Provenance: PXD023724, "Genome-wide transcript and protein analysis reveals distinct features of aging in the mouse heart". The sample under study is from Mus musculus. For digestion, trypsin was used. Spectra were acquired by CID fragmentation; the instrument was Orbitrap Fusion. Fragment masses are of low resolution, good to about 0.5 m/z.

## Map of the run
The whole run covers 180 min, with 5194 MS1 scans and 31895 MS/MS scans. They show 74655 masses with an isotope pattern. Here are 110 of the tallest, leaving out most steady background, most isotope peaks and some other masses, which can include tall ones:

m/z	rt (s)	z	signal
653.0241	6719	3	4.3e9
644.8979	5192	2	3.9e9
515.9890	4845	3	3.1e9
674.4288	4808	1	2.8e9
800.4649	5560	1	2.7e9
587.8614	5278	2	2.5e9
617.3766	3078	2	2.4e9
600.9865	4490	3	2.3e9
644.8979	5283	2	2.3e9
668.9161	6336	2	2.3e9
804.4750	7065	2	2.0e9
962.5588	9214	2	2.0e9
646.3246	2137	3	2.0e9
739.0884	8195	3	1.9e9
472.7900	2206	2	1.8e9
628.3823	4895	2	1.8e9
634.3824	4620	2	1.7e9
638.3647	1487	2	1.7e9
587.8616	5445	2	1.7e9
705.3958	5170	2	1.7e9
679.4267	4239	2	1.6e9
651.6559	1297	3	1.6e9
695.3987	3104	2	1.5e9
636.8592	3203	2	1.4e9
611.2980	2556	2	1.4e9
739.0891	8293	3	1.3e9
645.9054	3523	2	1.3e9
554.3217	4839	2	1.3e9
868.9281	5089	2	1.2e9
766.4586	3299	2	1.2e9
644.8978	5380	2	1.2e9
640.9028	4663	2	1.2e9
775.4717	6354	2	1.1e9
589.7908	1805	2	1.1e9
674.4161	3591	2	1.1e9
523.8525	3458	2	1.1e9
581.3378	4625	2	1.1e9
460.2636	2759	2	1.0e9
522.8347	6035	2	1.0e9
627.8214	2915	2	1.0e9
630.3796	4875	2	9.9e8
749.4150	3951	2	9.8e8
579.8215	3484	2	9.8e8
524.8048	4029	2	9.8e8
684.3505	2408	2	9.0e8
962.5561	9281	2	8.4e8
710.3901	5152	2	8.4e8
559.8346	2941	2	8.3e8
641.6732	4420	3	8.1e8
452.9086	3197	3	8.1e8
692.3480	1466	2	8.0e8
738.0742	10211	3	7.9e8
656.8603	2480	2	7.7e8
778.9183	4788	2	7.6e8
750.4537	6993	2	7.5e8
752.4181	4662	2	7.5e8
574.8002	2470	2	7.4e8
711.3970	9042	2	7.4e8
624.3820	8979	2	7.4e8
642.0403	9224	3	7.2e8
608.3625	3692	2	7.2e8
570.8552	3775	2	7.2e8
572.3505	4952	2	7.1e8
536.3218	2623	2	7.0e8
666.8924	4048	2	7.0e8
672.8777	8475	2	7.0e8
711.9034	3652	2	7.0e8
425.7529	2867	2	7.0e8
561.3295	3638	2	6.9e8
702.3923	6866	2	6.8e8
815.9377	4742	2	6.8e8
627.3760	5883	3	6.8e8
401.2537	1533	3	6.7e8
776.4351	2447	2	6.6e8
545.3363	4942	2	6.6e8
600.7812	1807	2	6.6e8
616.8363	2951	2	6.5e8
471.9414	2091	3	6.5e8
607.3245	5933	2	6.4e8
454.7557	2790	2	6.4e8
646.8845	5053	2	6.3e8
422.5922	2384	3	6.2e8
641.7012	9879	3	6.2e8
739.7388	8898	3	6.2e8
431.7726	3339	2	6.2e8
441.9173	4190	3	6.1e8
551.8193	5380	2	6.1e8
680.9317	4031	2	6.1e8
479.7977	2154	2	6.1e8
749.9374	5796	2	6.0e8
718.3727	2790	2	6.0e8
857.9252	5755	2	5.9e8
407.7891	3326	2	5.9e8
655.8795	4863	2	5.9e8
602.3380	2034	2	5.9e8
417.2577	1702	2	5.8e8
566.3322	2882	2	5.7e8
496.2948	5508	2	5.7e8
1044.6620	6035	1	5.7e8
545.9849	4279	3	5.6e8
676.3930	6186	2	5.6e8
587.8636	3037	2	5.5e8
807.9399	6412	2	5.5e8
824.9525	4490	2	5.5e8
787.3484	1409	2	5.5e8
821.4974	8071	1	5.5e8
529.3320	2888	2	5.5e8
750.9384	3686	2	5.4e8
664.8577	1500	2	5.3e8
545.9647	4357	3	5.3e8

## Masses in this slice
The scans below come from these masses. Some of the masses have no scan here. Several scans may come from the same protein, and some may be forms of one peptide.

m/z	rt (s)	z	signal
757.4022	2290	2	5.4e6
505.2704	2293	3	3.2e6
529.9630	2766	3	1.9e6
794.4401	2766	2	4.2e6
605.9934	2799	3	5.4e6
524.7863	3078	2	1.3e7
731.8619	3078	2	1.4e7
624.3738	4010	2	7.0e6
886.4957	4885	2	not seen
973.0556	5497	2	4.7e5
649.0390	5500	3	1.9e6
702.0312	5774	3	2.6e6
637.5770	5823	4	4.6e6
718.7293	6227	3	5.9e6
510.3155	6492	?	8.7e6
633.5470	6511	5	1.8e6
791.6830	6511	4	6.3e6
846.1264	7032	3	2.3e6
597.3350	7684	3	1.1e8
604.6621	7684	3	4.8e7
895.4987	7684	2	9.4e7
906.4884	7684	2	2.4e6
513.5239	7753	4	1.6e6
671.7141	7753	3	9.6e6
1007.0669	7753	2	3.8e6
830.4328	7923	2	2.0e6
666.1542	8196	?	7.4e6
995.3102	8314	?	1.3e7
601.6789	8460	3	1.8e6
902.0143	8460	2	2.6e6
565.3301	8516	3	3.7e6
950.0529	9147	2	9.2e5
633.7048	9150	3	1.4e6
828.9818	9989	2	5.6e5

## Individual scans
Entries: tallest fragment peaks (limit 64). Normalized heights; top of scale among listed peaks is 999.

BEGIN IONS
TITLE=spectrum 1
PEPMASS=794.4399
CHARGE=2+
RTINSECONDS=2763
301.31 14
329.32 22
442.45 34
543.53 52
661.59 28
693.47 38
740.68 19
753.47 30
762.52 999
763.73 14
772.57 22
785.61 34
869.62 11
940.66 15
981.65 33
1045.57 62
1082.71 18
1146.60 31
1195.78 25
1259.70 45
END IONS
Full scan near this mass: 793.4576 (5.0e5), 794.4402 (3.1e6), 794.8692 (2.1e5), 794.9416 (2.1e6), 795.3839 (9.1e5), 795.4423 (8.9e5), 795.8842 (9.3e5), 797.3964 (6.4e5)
Candidates, best first: {"[+229.1629]-VLTPTQVM[+15.9949]NRPS": "90%"}
Source protein: Phosphatidylethanolamine-binding protein 1 (Pebp1, P70296)
Peak assignments: 301.31 a1; 329.32 b1; 442.45 b2; 543.53 b3; 693.47 b10²⁺; 785.61 prec-H2O²⁺; 869.62 b6; 1045.57 y9; 1146.60 y10; 1259.70 y11

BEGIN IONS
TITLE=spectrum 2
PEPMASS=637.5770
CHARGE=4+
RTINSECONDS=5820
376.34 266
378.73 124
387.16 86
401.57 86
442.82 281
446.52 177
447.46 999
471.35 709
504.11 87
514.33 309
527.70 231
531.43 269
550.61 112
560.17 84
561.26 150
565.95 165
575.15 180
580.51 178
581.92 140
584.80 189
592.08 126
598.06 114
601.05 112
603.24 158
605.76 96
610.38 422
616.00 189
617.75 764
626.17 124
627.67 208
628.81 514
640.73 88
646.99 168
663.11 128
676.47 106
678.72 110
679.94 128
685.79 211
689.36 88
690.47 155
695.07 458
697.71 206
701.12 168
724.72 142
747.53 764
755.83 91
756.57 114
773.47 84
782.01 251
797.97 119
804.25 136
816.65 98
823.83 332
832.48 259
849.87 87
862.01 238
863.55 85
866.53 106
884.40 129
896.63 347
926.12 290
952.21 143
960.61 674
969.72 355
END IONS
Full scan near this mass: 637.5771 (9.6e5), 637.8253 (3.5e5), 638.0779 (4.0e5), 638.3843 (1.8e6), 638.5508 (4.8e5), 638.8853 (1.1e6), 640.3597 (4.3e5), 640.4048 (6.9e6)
Candidates, best first: unassigned

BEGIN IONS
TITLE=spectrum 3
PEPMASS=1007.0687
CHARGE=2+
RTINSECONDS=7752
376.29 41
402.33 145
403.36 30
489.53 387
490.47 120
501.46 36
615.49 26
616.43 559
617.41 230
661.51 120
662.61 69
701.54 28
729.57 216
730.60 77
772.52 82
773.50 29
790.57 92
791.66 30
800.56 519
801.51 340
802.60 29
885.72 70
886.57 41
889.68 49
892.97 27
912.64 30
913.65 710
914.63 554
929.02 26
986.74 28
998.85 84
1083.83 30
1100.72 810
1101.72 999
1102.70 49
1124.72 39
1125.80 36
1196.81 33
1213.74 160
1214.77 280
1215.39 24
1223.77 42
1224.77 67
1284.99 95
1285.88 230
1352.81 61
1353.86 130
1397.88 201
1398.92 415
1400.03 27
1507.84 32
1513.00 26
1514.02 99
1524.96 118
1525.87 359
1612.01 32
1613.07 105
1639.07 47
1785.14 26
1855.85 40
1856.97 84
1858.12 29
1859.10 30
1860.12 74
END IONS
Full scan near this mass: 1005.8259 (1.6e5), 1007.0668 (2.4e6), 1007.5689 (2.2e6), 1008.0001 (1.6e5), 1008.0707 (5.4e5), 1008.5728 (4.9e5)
Candidates, best first: {"[+229.1629]-GDVDLALPNVEGDLK[+229.1629]": "99%"}
Source protein: AHNAK nucleoprotein (Ahnak, E9Q616)
Peak assignments: 376.29 y1; 402.33 b2; 403.36 b2 isotope; 489.53 y2; 490.47 y2 isotope; 501.46 b3; 616.43 b4; 617.41 b4 isotope; 661.51 y4; 701.54 a5; 729.57 b5; 730.60 b5 isotope; 772.52 a6 or y5-H2O; 790.57 y5; 791.66 y5 isotope; 800.56 b6; 801.51 b6 isotope; 885.72 a7; 889.68 y6; 913.65 b7; 986.74 y7-NH3; 1083.83 y8-NH3; 1100.72 y8; 1124.72 b9; 1196.81 y9-NH3; 1213.74 y9; 1223.77 b10; 1284.99 y10; 1352.81 b11; 1397.88 y11; 1507.84 b13-NH3; 1513.00 y12; 1524.96 b13; 1612.01 y13

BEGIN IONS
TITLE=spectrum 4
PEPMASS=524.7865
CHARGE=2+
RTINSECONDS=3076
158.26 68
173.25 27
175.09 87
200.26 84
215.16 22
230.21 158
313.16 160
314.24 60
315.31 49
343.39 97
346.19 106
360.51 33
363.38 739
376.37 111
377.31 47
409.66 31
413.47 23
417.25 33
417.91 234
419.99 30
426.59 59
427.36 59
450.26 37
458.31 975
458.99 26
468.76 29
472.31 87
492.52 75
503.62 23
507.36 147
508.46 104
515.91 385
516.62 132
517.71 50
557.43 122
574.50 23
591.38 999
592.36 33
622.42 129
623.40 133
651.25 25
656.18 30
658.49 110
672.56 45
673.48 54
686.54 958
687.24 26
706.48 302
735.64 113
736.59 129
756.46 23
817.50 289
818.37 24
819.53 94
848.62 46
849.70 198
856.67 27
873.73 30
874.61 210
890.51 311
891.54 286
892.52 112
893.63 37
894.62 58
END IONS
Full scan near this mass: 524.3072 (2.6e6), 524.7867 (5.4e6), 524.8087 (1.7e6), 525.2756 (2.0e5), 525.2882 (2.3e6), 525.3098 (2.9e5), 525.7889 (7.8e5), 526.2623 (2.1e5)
Candidates, best first: {"[+229.1629]-LDVEMGR": "99%"}
Source protein: Cystatin-C (Cst3, P21460)
Peak assignments: 158.26 y1-NH3; 175.09 y1; 215.16 y2-NH3; 343.39 b1; 346.19 y3-NH3; 363.38 y3; 458.31 b2; 515.91 prec-H2O²⁺; 557.43 b3; 591.38 y5; 592.36 y5 isotope; 658.49 a4; 686.54 b4; 706.48 y6; 817.50 b5; 818.37 b5 isotope; 856.67 b6-H2O; 874.61 b6

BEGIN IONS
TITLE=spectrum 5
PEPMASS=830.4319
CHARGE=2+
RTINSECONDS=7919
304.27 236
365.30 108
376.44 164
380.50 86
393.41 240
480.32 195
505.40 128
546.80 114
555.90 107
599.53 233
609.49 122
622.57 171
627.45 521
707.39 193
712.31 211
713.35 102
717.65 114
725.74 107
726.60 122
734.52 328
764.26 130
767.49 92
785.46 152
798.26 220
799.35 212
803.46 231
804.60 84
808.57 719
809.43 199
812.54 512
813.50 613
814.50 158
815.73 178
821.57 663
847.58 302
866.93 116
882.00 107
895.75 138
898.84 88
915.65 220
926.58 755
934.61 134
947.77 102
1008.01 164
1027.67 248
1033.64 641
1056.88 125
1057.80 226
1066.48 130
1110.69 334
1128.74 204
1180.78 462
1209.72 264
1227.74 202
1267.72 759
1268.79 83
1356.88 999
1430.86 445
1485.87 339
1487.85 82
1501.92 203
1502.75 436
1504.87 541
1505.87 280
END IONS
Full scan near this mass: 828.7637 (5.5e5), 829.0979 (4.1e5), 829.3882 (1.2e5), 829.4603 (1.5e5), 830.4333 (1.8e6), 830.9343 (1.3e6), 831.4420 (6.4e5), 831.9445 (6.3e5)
Candidates, best first: {"[+229.1629]-YSFWLTTVEER": "99%"}
Source protein: Type IV collagen alpha 6 chain (Col4a6, Q9ESQ1)
Peak assignments: 304.27 y2; 365.30 a1; 393.41 b1; 480.32 b2; 599.53 a3; 609.49 b3-H2O; 627.45 b3; 734.52 y6; 785.46 a4; 813.50 b4; 814.50 b4 isotope; 821.57 prec-H2O²⁺; 847.58 y7; 926.58 b5; 1027.67 b6; 1033.64 y8; 1110.69 b7-H2O; 1128.74 b7; 1180.78 y9; 1209.72 b8-H2O; 1227.74 b8; 1267.72 y10; 1268.79 y10 isotope; 1356.88 b9; 1485.87 b10

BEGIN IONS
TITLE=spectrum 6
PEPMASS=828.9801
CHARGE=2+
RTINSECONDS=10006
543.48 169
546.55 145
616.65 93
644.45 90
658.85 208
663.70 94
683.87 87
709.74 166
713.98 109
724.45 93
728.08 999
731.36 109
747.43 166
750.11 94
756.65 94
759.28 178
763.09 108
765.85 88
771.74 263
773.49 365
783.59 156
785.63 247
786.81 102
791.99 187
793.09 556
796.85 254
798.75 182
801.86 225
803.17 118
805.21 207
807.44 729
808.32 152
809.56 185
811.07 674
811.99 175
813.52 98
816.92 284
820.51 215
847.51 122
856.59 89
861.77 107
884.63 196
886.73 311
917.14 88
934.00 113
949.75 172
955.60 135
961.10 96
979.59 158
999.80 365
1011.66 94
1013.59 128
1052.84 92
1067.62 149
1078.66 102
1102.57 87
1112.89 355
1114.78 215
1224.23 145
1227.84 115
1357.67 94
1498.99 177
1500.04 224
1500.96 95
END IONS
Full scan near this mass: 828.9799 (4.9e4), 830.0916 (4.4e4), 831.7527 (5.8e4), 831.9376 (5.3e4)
Candidates, best first: {"[+229.1629]-AEITELILWRPS": "99%"}
Source protein: Transmembrane protein with metallophosphoesterase domain (Tmppe, D3Z286)
Peak assignments: 543.48 b3; 616.65 a4; 644.45 b4; 728.08 b10²⁺; 771.74 y6; 773.49 b5; 884.63 y7; 886.73 b6; 999.80 b7; 1013.59 y8; 1112.89 b8; 1114.78 y9; 1227.84 y10

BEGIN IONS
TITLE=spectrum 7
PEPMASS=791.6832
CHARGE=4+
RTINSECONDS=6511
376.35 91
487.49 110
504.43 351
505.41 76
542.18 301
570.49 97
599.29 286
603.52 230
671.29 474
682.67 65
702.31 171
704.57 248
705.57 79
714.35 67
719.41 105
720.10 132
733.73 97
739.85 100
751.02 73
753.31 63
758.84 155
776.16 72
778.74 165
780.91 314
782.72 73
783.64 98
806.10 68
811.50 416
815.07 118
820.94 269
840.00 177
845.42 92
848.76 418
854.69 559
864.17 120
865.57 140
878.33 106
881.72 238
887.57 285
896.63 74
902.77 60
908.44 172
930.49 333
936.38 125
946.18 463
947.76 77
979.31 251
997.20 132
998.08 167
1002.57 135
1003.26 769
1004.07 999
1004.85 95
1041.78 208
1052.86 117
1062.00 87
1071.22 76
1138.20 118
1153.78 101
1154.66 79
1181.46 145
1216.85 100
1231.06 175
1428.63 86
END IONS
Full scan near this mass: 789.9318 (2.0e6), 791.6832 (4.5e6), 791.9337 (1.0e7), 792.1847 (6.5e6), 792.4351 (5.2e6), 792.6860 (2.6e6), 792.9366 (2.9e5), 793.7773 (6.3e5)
Candidates, best first: {"[+229.1629]-VLQYYQESEK[+229.1629]PEELGSVTVQK[+229.1629] and a sodium ion in place of a proton (+21.982 Da), position not fixed by the fragments": "90%"}
Source protein: Mitochondrial carrier homolog 2 (Mtch2, Q791V5)
Peak assignments: 376.35 y1; 487.49 y2-NH3; 504.43 y2; 505.41 y2 isotope; 570.49 b3; 599.29 y12³⁺; 603.52 y3; 671.29 y10²⁺ or y14³⁺; 704.57 y4; 714.35 y15³⁺; 719.41 y11²⁺; 733.73 b4; 811.50 y17³⁺; 864.17 b10²⁺; 896.63 b5; 908.44 y19³⁺; 946.18 y20³⁺; 947.76 y7; 997.20 y14-H2O²⁺; 1052.86 b13²⁺; 1153.78 b7; 1154.66 b7 isotope; 1181.46 b16²⁺; 1231.06 b17²⁺

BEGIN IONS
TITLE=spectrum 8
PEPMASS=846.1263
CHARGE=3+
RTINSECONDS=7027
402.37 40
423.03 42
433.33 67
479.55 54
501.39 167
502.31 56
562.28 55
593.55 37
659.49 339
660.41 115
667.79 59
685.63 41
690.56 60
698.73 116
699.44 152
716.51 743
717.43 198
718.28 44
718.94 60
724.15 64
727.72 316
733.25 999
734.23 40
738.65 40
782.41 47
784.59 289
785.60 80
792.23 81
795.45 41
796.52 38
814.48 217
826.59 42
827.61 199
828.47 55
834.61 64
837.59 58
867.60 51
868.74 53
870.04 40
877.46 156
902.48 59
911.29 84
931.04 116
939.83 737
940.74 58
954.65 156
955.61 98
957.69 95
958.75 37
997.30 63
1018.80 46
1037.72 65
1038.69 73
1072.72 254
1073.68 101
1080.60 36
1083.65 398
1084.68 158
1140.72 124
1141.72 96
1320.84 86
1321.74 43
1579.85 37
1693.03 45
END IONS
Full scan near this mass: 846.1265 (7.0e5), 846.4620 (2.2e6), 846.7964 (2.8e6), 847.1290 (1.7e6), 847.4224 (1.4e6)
Candidates, best first: {"[+229.1629]-GDVPSVGLEGPNIDLQGPEGK[+229.1629]": "99%"}
Source protein: AHNAK nucleoprotein (Ahnak, E9Q616)
Peak assignments: 402.37 b2; 423.03 y6²⁺; 433.33 y2; 479.55 y7²⁺; 501.39 b3; 502.31 b3 isotope; 593.55 y9²⁺; 659.49 y4; 660.41 y4 isotope; 716.51 y5; 717.43 y5 isotope; 724.15 b13-H2O²⁺; 727.72 y12²⁺; 733.25 b13²⁺; 784.59 b6; 785.60 b6 isotope; 792.23 y13²⁺; 826.59 y6-H2O; 827.61 y6-NH3; 828.47 y6-NH3 isotope; 877.46 y15²⁺; 911.29 b16²⁺; 939.83 b17²⁺; 954.65 b8; 955.61 b8 isotope; 957.69 y7; 958.75 y7 isotope; 1018.80 y18²⁺; 1072.72 y8; 1073.68 y8 isotope; 1083.65 b9; 1084.68 b9 isotope; 1140.72 b10; 1141.72 b10 isotope; 1579.85 b14; 1693.03 b15

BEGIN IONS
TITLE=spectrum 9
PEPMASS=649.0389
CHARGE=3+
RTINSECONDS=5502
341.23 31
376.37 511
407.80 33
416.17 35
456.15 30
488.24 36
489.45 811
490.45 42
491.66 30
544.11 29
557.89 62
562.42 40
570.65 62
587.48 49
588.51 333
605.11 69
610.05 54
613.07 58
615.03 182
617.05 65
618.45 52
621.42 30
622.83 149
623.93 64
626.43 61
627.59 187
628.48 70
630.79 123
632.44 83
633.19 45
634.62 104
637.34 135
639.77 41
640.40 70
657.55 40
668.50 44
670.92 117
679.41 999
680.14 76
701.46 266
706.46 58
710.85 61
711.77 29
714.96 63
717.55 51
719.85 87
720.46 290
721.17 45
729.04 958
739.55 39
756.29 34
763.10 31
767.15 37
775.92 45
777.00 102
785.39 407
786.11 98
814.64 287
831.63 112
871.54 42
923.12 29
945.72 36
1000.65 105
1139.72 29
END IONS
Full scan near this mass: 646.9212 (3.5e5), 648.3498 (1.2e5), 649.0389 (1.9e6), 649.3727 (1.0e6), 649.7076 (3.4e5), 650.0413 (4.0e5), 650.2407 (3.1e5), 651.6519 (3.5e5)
Candidates, best first: {"[+229.1629]-SAELALGENNEVLK[+229.1629]": "99%"}
Source protein: Aspartate aminotransferase, mitochondrial (Got2, P05202)
Peak assignments: 376.37 y1; 489.45 y2; 490.45 y2 isotope; 588.51 y3; 615.03 b10²⁺; 622.83 y9²⁺; 679.41 b11²⁺; 701.46 b5; 714.96 y11²⁺; 717.55 y4; 729.04 b12²⁺; 785.39 b13²⁺; 814.64 b6; 831.63 y5; 871.54 b7; 945.72 y6; 1000.65 b8

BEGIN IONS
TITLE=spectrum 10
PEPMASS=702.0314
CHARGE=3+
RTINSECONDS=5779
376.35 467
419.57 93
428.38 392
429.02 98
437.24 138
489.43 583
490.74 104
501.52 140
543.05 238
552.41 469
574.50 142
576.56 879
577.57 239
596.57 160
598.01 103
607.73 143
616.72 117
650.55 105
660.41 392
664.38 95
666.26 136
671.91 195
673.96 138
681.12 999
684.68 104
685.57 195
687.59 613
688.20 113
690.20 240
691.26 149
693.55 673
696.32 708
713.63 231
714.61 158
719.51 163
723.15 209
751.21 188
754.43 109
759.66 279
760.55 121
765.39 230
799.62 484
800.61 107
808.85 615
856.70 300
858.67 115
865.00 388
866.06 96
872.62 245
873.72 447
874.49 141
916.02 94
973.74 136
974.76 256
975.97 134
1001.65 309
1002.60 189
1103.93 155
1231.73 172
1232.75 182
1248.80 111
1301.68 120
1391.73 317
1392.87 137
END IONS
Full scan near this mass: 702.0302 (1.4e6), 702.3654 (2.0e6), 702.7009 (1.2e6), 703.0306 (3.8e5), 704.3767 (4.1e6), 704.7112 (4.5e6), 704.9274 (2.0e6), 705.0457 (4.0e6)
Candidates, best first: {"[+229.1629]-EWDVLETEC[+57.0215]HSLK[+229.1629]": "99%"}
Source protein: Sarcolemmal membrane-associated protein (Slmap, Q3URD3)
Peak assignments: 376.35 y1; 489.43 y2; 501.52 b6²⁺; 543.05 b7-H2O²⁺; 576.56 y3; 577.57 y3 isotope; 616.72 b8²⁺ or y8²⁺; 660.41 b3; 687.59 b9-H2O²⁺; 713.63 y4; 723.15 y10²⁺; 759.66 b4; 760.55 b4 isotope; 799.62 b11-H2O²⁺; 808.85 b11²⁺; 865.00 b12²⁺; 872.62 b5; 873.72 y12²⁺ or y5; 1001.65 b6; 1231.73 b8; 1232.75 y8; 1391.73 b9; 1392.87 b9 isotope

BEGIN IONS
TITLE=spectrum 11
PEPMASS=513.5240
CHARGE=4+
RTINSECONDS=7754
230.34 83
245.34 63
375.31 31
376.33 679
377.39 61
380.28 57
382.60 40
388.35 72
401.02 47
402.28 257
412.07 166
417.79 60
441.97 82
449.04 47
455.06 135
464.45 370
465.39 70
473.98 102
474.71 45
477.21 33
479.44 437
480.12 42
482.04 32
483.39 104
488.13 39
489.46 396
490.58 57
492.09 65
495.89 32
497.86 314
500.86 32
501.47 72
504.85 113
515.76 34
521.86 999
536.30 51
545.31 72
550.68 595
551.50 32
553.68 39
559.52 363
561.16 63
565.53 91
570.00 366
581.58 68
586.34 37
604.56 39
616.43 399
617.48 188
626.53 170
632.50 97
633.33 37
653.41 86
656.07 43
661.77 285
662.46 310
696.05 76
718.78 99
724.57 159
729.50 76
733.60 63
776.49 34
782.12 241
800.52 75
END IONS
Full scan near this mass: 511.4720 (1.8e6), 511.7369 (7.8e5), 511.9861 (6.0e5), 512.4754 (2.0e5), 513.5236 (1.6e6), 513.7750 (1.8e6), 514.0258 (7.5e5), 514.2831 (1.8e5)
Against scan 3, the neutral mass is about 37.94 Da heavier. Recurring here: that scan's b2, b3, b4, b5, b6, y1 and y2.
Candidates, best first: {"[+229.1629]-GDVDLALPNVEGDLK[+229.1629] plus a calcium ion in place of two protons (+37.947 Da), site not determined": "90%"}
Source protein: AHNAK nucleoprotein (Ahnak, E9Q616)
Peak assignments: 376.33 y1; 377.39 y1 isotope; 402.28 b2; 464.45 y6²⁺; 483.39 b3-H2O; 489.46 y2; 490.58 y2 isotope; 501.47 b3; 570.00 y8²⁺; 604.56 y3; 616.43 b4; 617.48 b4 isotope; 626.53 y9²⁺; 661.77 y10²⁺; 718.78 y11²⁺; 724.57 b12²⁺; 729.50 b5; 782.12 b13²⁺; 800.52 b6

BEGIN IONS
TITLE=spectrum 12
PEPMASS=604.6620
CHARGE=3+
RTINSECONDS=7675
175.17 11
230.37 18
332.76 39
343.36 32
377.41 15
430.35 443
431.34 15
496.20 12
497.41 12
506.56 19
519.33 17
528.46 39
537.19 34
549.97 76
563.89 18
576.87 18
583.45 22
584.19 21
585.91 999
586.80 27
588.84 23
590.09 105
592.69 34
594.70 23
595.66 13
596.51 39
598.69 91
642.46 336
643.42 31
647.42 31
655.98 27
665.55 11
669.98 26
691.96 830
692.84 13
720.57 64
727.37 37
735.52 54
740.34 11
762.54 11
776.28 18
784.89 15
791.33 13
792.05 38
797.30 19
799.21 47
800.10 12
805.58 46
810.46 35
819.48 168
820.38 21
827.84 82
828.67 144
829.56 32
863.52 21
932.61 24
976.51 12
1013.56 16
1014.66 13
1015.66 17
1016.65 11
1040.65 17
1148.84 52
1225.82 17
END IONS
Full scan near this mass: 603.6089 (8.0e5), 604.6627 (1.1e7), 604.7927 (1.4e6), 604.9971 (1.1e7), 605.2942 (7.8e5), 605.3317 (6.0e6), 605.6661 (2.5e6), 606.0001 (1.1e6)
Candidates, best first: {"[+229.1629]-LYTLVLTDPDAPSR, carrying a sodium ion in place of a proton (+21.982 Da) at an undetermined site": "90%"}
Source protein: Phosphatidylethanolamine-binding protein 1 (Pebp1, P70296)
Peak assignments: 343.36 b1; 430.35 y4; 431.34 y4 isotope; 585.91 b8²⁺; 598.69 prec-H2O³⁺; 642.46 y6; 643.42 y6 isotope; 691.96 b10²⁺; 720.57 b4; 735.52 y13²⁺; 819.48 b13²⁺ or b5; 863.52 y8-NH3; 932.61 b6

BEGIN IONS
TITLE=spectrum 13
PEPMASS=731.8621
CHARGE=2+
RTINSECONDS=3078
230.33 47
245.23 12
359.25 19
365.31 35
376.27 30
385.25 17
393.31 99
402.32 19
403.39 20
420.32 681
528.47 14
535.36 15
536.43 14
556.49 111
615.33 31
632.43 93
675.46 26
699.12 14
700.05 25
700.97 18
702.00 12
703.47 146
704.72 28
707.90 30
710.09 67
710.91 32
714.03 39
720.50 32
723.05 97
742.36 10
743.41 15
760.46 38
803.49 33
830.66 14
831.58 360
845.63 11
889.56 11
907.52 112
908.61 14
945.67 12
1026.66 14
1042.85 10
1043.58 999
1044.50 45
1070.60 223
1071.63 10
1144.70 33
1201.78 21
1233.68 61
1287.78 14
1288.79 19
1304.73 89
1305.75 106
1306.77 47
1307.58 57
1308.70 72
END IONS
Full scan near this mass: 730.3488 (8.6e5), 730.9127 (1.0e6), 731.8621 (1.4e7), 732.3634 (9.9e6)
Candidates, best first: {"[+229.1629]-YYFQPDTGSR": "99%"}
Source protein: a variant or close relative of Collagen alpha-6(VI) chain (Col6a6, Q8C6K9)
Peak assignments: 365.31 a1; 393.31 b1; 403.39 y4-NH3; 420.32 y4; 556.49 b2; 615.33 y6-NH3; 632.43 y6; 675.46 a3; 703.47 b3; 723.05 prec-H2O²⁺; 760.46 y7; 803.49 a4; 831.58 b4; 889.56 y8-H2O; 907.52 y8; 908.61 y8 isotope; 1043.58 b6; 1044.50 b6 isotope; 1070.60 y9; 1071.63 y9 isotope; 1144.70 b7; 1201.78 b8

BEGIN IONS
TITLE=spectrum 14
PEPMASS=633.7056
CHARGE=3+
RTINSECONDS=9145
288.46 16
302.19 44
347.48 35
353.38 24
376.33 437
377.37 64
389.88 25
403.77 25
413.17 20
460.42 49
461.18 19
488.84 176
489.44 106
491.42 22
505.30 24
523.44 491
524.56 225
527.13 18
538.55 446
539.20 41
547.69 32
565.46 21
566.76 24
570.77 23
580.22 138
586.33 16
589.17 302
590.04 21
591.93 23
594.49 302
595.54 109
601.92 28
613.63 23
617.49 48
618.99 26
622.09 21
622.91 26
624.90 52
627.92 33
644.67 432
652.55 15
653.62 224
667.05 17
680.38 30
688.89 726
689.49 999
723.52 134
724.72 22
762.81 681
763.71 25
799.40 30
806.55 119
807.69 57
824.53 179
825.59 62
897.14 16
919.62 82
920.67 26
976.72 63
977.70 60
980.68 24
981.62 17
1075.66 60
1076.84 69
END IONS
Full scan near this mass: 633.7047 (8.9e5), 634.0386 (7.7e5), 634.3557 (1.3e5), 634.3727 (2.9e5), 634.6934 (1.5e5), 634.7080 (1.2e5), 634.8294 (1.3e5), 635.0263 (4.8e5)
Candidates, best first: {"[+229.1629]-GPPDPILGVTEAFK[+229.1629]": "99%"}
Source protein: Aspartate aminotransferase, mitochondrial (Got2, P05202)
Peak assignments: 376.33 y1; 377.37 y1 isotope; 460.42 b7²⁺; 488.84 b8²⁺; 523.44 y2; 524.56 y2 isotope; 538.55 b9²⁺; 580.22 b10-H2O²⁺; 589.17 b10²⁺; 594.49 y3; 595.54 y3 isotope; 644.67 b11-H2O²⁺; 653.62 b11²⁺; 688.89 b12²⁺; 723.52 y4; 724.72 y4 isotope; 762.81 b13²⁺; 806.55 b6; 807.69 b6 isotope; 824.53 y5; 825.59 y5 isotope; 919.62 b7; 920.67 b7 isotope; 976.72 b8; 980.68 y7; 981.62 y7 isotope

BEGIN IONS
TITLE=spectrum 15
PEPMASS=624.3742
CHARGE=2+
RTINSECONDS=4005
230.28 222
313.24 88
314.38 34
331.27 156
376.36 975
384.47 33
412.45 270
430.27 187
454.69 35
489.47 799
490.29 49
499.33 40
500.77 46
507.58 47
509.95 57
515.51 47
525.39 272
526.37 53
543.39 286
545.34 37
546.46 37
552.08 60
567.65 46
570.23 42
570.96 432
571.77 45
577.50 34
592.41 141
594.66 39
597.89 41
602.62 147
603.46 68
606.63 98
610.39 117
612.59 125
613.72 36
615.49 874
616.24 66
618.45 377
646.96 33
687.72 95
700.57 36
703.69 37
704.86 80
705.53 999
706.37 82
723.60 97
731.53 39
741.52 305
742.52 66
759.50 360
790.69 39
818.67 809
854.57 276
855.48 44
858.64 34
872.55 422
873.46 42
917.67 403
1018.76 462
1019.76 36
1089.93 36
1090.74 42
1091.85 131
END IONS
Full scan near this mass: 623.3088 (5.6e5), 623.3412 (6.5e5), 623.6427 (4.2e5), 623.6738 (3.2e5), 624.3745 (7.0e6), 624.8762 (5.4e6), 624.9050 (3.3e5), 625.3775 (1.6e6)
Candidates, best first: {"TQTVLSELK[+229.1629]": "99%"}
Source protein: Sarcolemmal membrane-associated protein (Slmap, Q3URD3)
Peak assignments: 230.28 b2; 313.24 b3-H2O; 331.27 b3; 376.36 y1; 412.45 b4-H2O; 430.27 b4; 489.47 y2; 490.29 y2 isotope; 509.95 y7²⁺; 515.51 a5; 525.39 b5-H2O; 543.39 b5; 615.49 prec-H2O²⁺; 618.45 y3; 705.53 y4; 706.37 y4 isotope; 731.53 a7; 741.52 b7-H2O; 759.50 b7; 818.67 y5; 854.57 b8-H2O; 872.55 b8; 873.46 b8 isotope; 917.67 y6; 1018.76 y7; 1019.76 y7 isotope

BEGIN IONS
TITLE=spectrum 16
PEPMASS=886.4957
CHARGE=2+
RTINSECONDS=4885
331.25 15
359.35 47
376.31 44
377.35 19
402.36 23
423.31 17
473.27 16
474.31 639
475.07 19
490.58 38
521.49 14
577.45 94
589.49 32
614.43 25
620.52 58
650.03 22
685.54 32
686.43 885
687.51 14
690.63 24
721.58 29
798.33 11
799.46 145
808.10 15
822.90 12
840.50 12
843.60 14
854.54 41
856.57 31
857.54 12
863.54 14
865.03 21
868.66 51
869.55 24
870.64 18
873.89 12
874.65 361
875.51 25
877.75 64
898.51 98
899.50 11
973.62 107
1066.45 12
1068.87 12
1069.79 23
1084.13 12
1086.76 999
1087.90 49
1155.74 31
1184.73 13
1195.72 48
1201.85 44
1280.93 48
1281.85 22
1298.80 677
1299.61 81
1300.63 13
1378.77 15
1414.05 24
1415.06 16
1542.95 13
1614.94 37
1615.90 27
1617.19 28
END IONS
Candidates, best first: {"[+229.1629]-EDPN[+0.9840]LVPSISNK[+229.1629]": "99%"}
Source protein: Cytochrome c oxidase subunit 5B, mitochondrial (Cox5b, P19536)
Peak assignments: 331.25 a1; 376.31 y1; 474.31 b2; 490.58 y2; 577.45 y3; 650.03 y10²⁺; 686.43 b4; 687.51 b4 isotope; 690.63 y4; 799.46 b5; 856.57 y6-H2O; 874.65 y6; 875.51 y6 isotope; 877.75 prec-H2O²⁺; 898.51 b6; 899.50 b6 isotope; 973.62 y7; 1069.79 y8-NH3; 1086.76 y8; 1087.90 y8 isotope; 1195.72 b9; 1201.85 y9; 1280.93 y10-H2O; 1298.80 y10; 1299.61 y10 isotope; 1378.77 b11-H2O

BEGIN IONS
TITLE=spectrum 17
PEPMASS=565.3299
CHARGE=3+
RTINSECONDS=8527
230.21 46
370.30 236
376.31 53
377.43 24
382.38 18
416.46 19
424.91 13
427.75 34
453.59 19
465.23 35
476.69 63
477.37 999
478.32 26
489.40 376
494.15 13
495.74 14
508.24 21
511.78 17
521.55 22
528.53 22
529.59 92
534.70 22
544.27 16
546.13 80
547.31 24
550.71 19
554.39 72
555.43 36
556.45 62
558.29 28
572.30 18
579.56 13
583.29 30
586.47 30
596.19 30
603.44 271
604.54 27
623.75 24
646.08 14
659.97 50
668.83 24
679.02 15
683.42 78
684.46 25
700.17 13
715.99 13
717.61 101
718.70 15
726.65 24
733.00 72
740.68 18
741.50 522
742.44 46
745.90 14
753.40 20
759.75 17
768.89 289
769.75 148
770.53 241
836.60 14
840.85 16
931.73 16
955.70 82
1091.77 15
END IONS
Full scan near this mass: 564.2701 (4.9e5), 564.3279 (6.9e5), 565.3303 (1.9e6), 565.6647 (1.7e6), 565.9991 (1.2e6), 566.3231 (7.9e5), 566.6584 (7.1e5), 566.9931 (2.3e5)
Candidates, best first: {"[+229.1629]-VSLPDVDLDLK[+229.1629] + a sodium ion in place of a proton (+21.982 Da) (site open)": "90%"}
Source protein: AHNAK nucleoprotein (Ahnak, E9Q616)
Peak assignments: 376.31 y1; 427.75 y5²⁺; 477.37 y6²⁺; 489.40 y2; 529.59 b3; 546.13 b8²⁺; 583.29 y8²⁺; 586.47 y3-H2O; 603.44 b9²⁺; 659.97 b10²⁺; 683.42 y10²⁺; 717.61 y4; 718.70 y4 isotope; 741.50 b5; 742.44 b5 isotope

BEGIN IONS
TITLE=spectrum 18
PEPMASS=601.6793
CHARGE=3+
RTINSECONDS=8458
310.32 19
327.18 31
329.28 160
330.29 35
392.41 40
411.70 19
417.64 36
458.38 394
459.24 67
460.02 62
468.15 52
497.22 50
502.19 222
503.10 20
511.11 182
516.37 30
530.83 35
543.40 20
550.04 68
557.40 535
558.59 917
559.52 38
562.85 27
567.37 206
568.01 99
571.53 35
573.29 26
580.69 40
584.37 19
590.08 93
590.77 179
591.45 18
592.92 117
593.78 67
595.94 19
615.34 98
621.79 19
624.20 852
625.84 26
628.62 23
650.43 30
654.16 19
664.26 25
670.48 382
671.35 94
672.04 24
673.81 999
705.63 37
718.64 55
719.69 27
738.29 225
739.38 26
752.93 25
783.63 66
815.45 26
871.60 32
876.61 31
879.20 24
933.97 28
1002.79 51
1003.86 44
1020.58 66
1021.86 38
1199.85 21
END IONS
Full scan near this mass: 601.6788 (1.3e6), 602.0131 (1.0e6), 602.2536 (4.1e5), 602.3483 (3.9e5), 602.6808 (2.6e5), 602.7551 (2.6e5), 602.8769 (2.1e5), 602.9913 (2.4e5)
Candidates, best first: {"[+229.1629]-VEIFSQSLLVEPGR": "99%"}
Source protein: Microtubule-associated protein (Mapt, A2A5Y6)
Peak assignments: 329.28 y3 or b1; 392.41 y7²⁺; 458.38 b2 or y4; 502.19 b7-H2O²⁺; 511.11 b7²⁺; 557.40 y5; 558.59 b8-H2O²⁺; 567.37 b8²⁺; 571.53 b3; 615.34 b9-H2O²⁺ or b9-NH3²⁺; 624.20 b9²⁺; 670.48 y6; 671.35 y6 isotope; 673.81 y12²⁺ or b10²⁺; 718.64 b4; 719.69 b4 isotope; 738.29 b11²⁺ or y13²⁺; 783.63 y7; 1020.58 b7

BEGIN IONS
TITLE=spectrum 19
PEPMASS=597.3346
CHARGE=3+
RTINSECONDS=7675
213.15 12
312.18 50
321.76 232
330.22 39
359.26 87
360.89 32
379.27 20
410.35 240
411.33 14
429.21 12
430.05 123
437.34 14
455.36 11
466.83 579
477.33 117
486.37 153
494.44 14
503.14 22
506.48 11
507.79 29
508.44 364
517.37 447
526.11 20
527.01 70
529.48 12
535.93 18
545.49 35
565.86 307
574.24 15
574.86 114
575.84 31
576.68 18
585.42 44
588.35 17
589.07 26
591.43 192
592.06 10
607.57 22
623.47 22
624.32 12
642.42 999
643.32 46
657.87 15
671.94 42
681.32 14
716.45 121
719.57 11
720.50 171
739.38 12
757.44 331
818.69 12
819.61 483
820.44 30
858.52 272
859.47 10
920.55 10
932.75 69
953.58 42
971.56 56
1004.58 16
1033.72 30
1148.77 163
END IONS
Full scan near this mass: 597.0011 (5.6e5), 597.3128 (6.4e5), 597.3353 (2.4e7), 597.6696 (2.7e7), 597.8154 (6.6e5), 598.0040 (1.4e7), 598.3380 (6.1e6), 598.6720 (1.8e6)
Compared with scan 12, this peptide measures about 21.98 Da lighter. Recurring here: that scan's b4, b6 and y6. Shifted by that mass, divided by the ion's charge: scan 12's b8²⁺ to 574.86.
Candidates, best first: {"[+229.1629]-LYTLVLTDPDAPSR": "99%"}
Source protein: Phosphatidylethanolamine-binding protein 1 (Pebp1, P70296)
Peak assignments: 321.76 y6²⁺; 359.26 y3; 379.27 y7²⁺; 410.35 b5²⁺; 430.05 y8²⁺; 466.83 b6²⁺; 477.33 y9-H2O²⁺; 486.37 y9²⁺; 508.44 b7-H2O²⁺; 517.37 b7²⁺; 527.01 y10-H2O²⁺; 545.49 y5; 565.86 b8-H2O²⁺; 574.86 b8²⁺; 591.43 prec-H2O³⁺; 607.57 b3; 623.47 b9²⁺; 642.42 y6; 643.32 y6 isotope; 671.94 b10-H2O²⁺; 716.45 b11²⁺; 720.50 b4; 757.44 y7; 819.61 b5; 820.44 b5 isotope; 858.52 y8; 859.47 y8 isotope; 932.75 b6; 953.58 y9-H2O; 971.56 y9; 1033.72 b7; 1148.77 b8

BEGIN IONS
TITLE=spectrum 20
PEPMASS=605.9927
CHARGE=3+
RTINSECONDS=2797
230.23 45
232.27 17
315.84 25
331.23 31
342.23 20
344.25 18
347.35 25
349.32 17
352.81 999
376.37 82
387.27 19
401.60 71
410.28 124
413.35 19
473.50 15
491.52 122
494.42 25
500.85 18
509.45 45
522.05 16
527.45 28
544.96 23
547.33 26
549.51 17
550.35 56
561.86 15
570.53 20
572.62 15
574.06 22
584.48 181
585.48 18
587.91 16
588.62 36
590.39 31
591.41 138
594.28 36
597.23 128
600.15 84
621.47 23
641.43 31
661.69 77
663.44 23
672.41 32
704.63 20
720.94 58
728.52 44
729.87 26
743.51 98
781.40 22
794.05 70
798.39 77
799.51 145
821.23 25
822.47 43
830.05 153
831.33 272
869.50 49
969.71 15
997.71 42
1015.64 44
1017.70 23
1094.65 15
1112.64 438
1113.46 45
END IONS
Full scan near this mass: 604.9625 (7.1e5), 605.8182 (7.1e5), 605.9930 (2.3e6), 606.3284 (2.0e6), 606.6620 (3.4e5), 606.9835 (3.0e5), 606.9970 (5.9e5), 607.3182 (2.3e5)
Candidates, best first: {"[+229.1629]-TYFSAPTN[+0.9840]GRDK[+229.1629]": "99%"}
Source protein: Collagen alpha-6(VI) chain (Col6a6, Q8C6K9) (or a close relative)
Peak assignments: 331.23 b1; 352.81 y4²⁺; 376.37 y1; 410.28 y5²⁺; 491.52 y2; 494.42 b2; 509.45 y7²⁺; 544.96 y8²⁺; 588.62 y9²⁺; 600.15 prec-H2O³⁺; 641.43 b3; 663.44 b10²⁺; 720.94 b11²⁺; 728.52 b4; 743.51 y11²⁺; 781.40 b5-H2O; 799.51 b5; 997.71 b7; 1017.70 y7; 1112.64 b8; 1113.46 b8 isotope

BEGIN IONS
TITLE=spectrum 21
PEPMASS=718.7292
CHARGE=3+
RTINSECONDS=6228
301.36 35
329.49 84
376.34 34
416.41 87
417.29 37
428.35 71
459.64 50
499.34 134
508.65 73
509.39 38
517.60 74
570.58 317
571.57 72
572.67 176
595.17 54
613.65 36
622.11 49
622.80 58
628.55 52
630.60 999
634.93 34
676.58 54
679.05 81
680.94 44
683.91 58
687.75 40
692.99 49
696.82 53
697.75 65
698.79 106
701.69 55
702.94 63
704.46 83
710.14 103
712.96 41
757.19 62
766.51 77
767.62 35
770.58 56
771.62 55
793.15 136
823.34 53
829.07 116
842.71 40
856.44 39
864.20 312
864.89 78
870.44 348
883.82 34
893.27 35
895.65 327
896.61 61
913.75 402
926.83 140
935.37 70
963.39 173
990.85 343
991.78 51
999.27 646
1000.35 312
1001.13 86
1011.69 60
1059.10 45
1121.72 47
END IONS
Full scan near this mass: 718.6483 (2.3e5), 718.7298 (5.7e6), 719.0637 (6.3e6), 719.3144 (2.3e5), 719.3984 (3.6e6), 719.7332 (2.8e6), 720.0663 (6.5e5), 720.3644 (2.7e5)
Candidates, best first: {"[+229.1629]-VVAAPVEPEQLAGPELQR + a sodium ion in place of a proton (+21.982 Da) (site open)": "90%"}
Source protein: Peptide deformylase, mitochondrial (Pdf, S4R2K0)
Peak assignments: 301.36 a1; 329.49 b1; 416.41 y3; 428.35 b2; 499.34 b3; 570.58 b4; 571.57 b4 isotope; 572.67 b9²⁺; 630.60 y11²⁺; 757.19 b13²⁺; 766.51 b6; 767.62 b6 isotope; 770.58 y7; 793.15 y14²⁺; 864.20 y16²⁺; 870.44 b15²⁺; 895.65 b7; 896.61 b7 isotope; 913.75 y17²⁺; 926.83 b16²⁺; 990.85 b17²⁺; 1011.69 y9

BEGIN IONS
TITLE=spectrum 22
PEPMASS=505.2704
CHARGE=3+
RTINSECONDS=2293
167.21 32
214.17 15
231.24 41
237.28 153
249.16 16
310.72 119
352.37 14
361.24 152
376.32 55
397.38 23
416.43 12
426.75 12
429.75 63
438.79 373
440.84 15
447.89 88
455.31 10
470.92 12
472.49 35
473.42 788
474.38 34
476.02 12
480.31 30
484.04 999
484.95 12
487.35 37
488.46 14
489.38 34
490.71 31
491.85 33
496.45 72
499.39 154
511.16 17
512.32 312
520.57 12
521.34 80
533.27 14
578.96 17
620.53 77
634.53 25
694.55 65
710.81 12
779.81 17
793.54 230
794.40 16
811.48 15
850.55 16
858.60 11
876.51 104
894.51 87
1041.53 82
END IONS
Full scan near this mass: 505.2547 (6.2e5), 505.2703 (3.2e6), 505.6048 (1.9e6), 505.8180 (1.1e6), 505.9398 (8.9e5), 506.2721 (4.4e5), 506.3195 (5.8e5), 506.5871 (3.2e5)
Candidates, best first: {"[+229.1629]-GEYDVTM[+15.9949]PK[+229.1629]": "99%"}
Source protein: AHNAK nucleoprotein (Ahnak, E9Q616)
Peak assignments: 237.28 y2²⁺; 310.72 y3²⁺; 361.24 y4²⁺; 376.32 y1; 397.38 b5²⁺; 438.79 b6-H2O²⁺; 447.89 b6²⁺; 473.42 y2; 474.38 y2 isotope; 499.39 prec-H2O³⁺; 512.32 b7-H2O²⁺; 521.34 b7²⁺; 620.53 y3; 694.55 b4; 793.54 b5; 794.40 b5 isotope; 876.51 b6-H2O; 894.51 b6; 1041.53 b7

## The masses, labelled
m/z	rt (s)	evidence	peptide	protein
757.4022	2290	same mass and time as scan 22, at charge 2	[+229.1629]-GEYDVTM[+15.9949]PK[+229.1629]	Ahnak
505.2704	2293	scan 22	[+229.1629]-GEYDVTM[+15.9949]PK[+229.1629]	Ahnak
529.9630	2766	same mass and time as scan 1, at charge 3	[+229.1629]-VLTPTQVM[+15.9949]NRPS	Pebp1
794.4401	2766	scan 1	[+229.1629]-VLTPTQVM[+15.9949]NRPS	Pebp1
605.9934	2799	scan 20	[+229.1629]-TYFSAPTN[+0.9840]GRDK[+229.1629]	Col6a6 (or a close relative)
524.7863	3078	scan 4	[+229.1629]-LDVEMGR	Cst3
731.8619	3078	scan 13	[+229.1629]-YYFQPDTGSR	a variant or close relative of Col6a6
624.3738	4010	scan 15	TQTVLSELK[+229.1629]	Slmap
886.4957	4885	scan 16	[+229.1629]-EDPN[+0.9840]LVPSISNK[+229.1629]	Cox5b
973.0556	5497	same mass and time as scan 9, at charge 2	[+229.1629]-SAELALGENNEVLK[+229.1629]	Got2
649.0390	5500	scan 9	[+229.1629]-SAELALGENNEVLK[+229.1629]	Got2
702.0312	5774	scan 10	[+229.1629]-EWDVLETEC[+57.0215]HSLK[+229.1629]	Slmap
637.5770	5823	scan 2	unlabelled	-
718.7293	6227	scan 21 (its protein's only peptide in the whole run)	[+229.1629]-VVAAPVEPEQLAGPELQR and a sodium ion in place of a proton (+21.982 Da), position not fixed by the fragments	Pdf (rests on one peptide)
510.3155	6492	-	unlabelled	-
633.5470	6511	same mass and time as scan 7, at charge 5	[+229.1629]-VLQYYQESEK[+229.1629]PEELGSVTVQK[+229.1629] plus a sodium ion in place of a proton (+21.982 Da), site not determined	Mtch2
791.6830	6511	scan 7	[+229.1629]-VLQYYQESEK[+229.1629]PEELGSVTVQK[+229.1629] with a sodium ion in place of a proton (+21.982 Da) (unlocalised)	Mtch2
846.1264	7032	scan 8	[+229.1629]-GDVPSVGLEGPNIDLQGPEGK[+229.1629]	Ahnak
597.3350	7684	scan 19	[+229.1629]-LYTLVLTDPDAPSR	Pebp1
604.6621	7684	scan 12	[+229.1629]-LYTLVLTDPDAPSR with a sodium ion in place of a proton (+21.982 Da); the site is not settled	Pebp1
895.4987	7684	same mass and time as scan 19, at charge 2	[+229.1629]-LYTLVLTDPDAPSR	Pebp1
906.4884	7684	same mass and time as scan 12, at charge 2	[+229.1629]-LYTLVLTDPDAPSR + a sodium ion in place of a proton (+21.982 Da) (site open)	Pebp1
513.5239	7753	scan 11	[+229.1629]-GDVDLALPNVEGDLK[+229.1629] plus a calcium ion in place of two protons (+37.947 Da), site not determined	Ahnak
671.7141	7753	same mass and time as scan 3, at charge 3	[+229.1629]-GDVDLALPNVEGDLK[+229.1629]	Ahnak
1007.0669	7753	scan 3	[+229.1629]-GDVDLALPNVEGDLK[+229.1629]	Ahnak
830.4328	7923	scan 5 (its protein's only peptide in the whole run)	[+229.1629]-YSFWLTTVEER	Col4a6 (rests on one peptide)
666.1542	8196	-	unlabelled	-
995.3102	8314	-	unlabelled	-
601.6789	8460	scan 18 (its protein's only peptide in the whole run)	[+229.1629]-VEIFSQSLLVEPGR	Mapt (rests on one peptide)
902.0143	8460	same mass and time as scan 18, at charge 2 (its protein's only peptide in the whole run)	[+229.1629]-VEIFSQSLLVEPGR	Mapt (rests on one peptide)
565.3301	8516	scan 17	[+229.1629]-VSLPDVDLDLK[+229.1629] with a sodium ion in place of a proton (+21.982 Da); the site is not settled	Ahnak
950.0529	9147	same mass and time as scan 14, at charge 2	[+229.1629]-GPPDPILGVTEAFK[+229.1629]	Got2
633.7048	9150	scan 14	[+229.1629]-GPPDPILGVTEAFK[+229.1629]	Got2
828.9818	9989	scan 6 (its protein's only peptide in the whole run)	[+229.1629]-AEITELILWRPS	Tmppe (rests on one peptide)

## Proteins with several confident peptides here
- Scans 1, 12 and 19: 2 peptides of Phosphatidylethanolamine-binding protein 1 (Pebp1, P70296). These scans cover residues 40-51 and 63-76 of its 187 residues.
- Scans 3, 8, 11, 17 and 22: 4 peptides of AHNAK nucleoprotein (Ahnak, E9Q616). These scans cover residues 961-969, 1066-1076, 4253-4267 and 4990-5010 of its 5656 residues.
- Scans 9 and 14: 2 peptides of Aspartate aminotransferase, mitochondrial (Got2, P05202). These scans cover residues 39-52 and 109-122 of its 430 residues.
- Scans 10 and 15: 2 peptides of Sarcolemmal membrane-associated protein (Slmap, Q3URD3). These scans cover residues 682-694 and 774-782 of its 845 residues.
- Scans 13 and 20: 2 peptides of Collagen alpha-6(VI) chain (Col6a6, Q8C6K9) or of its close relatives.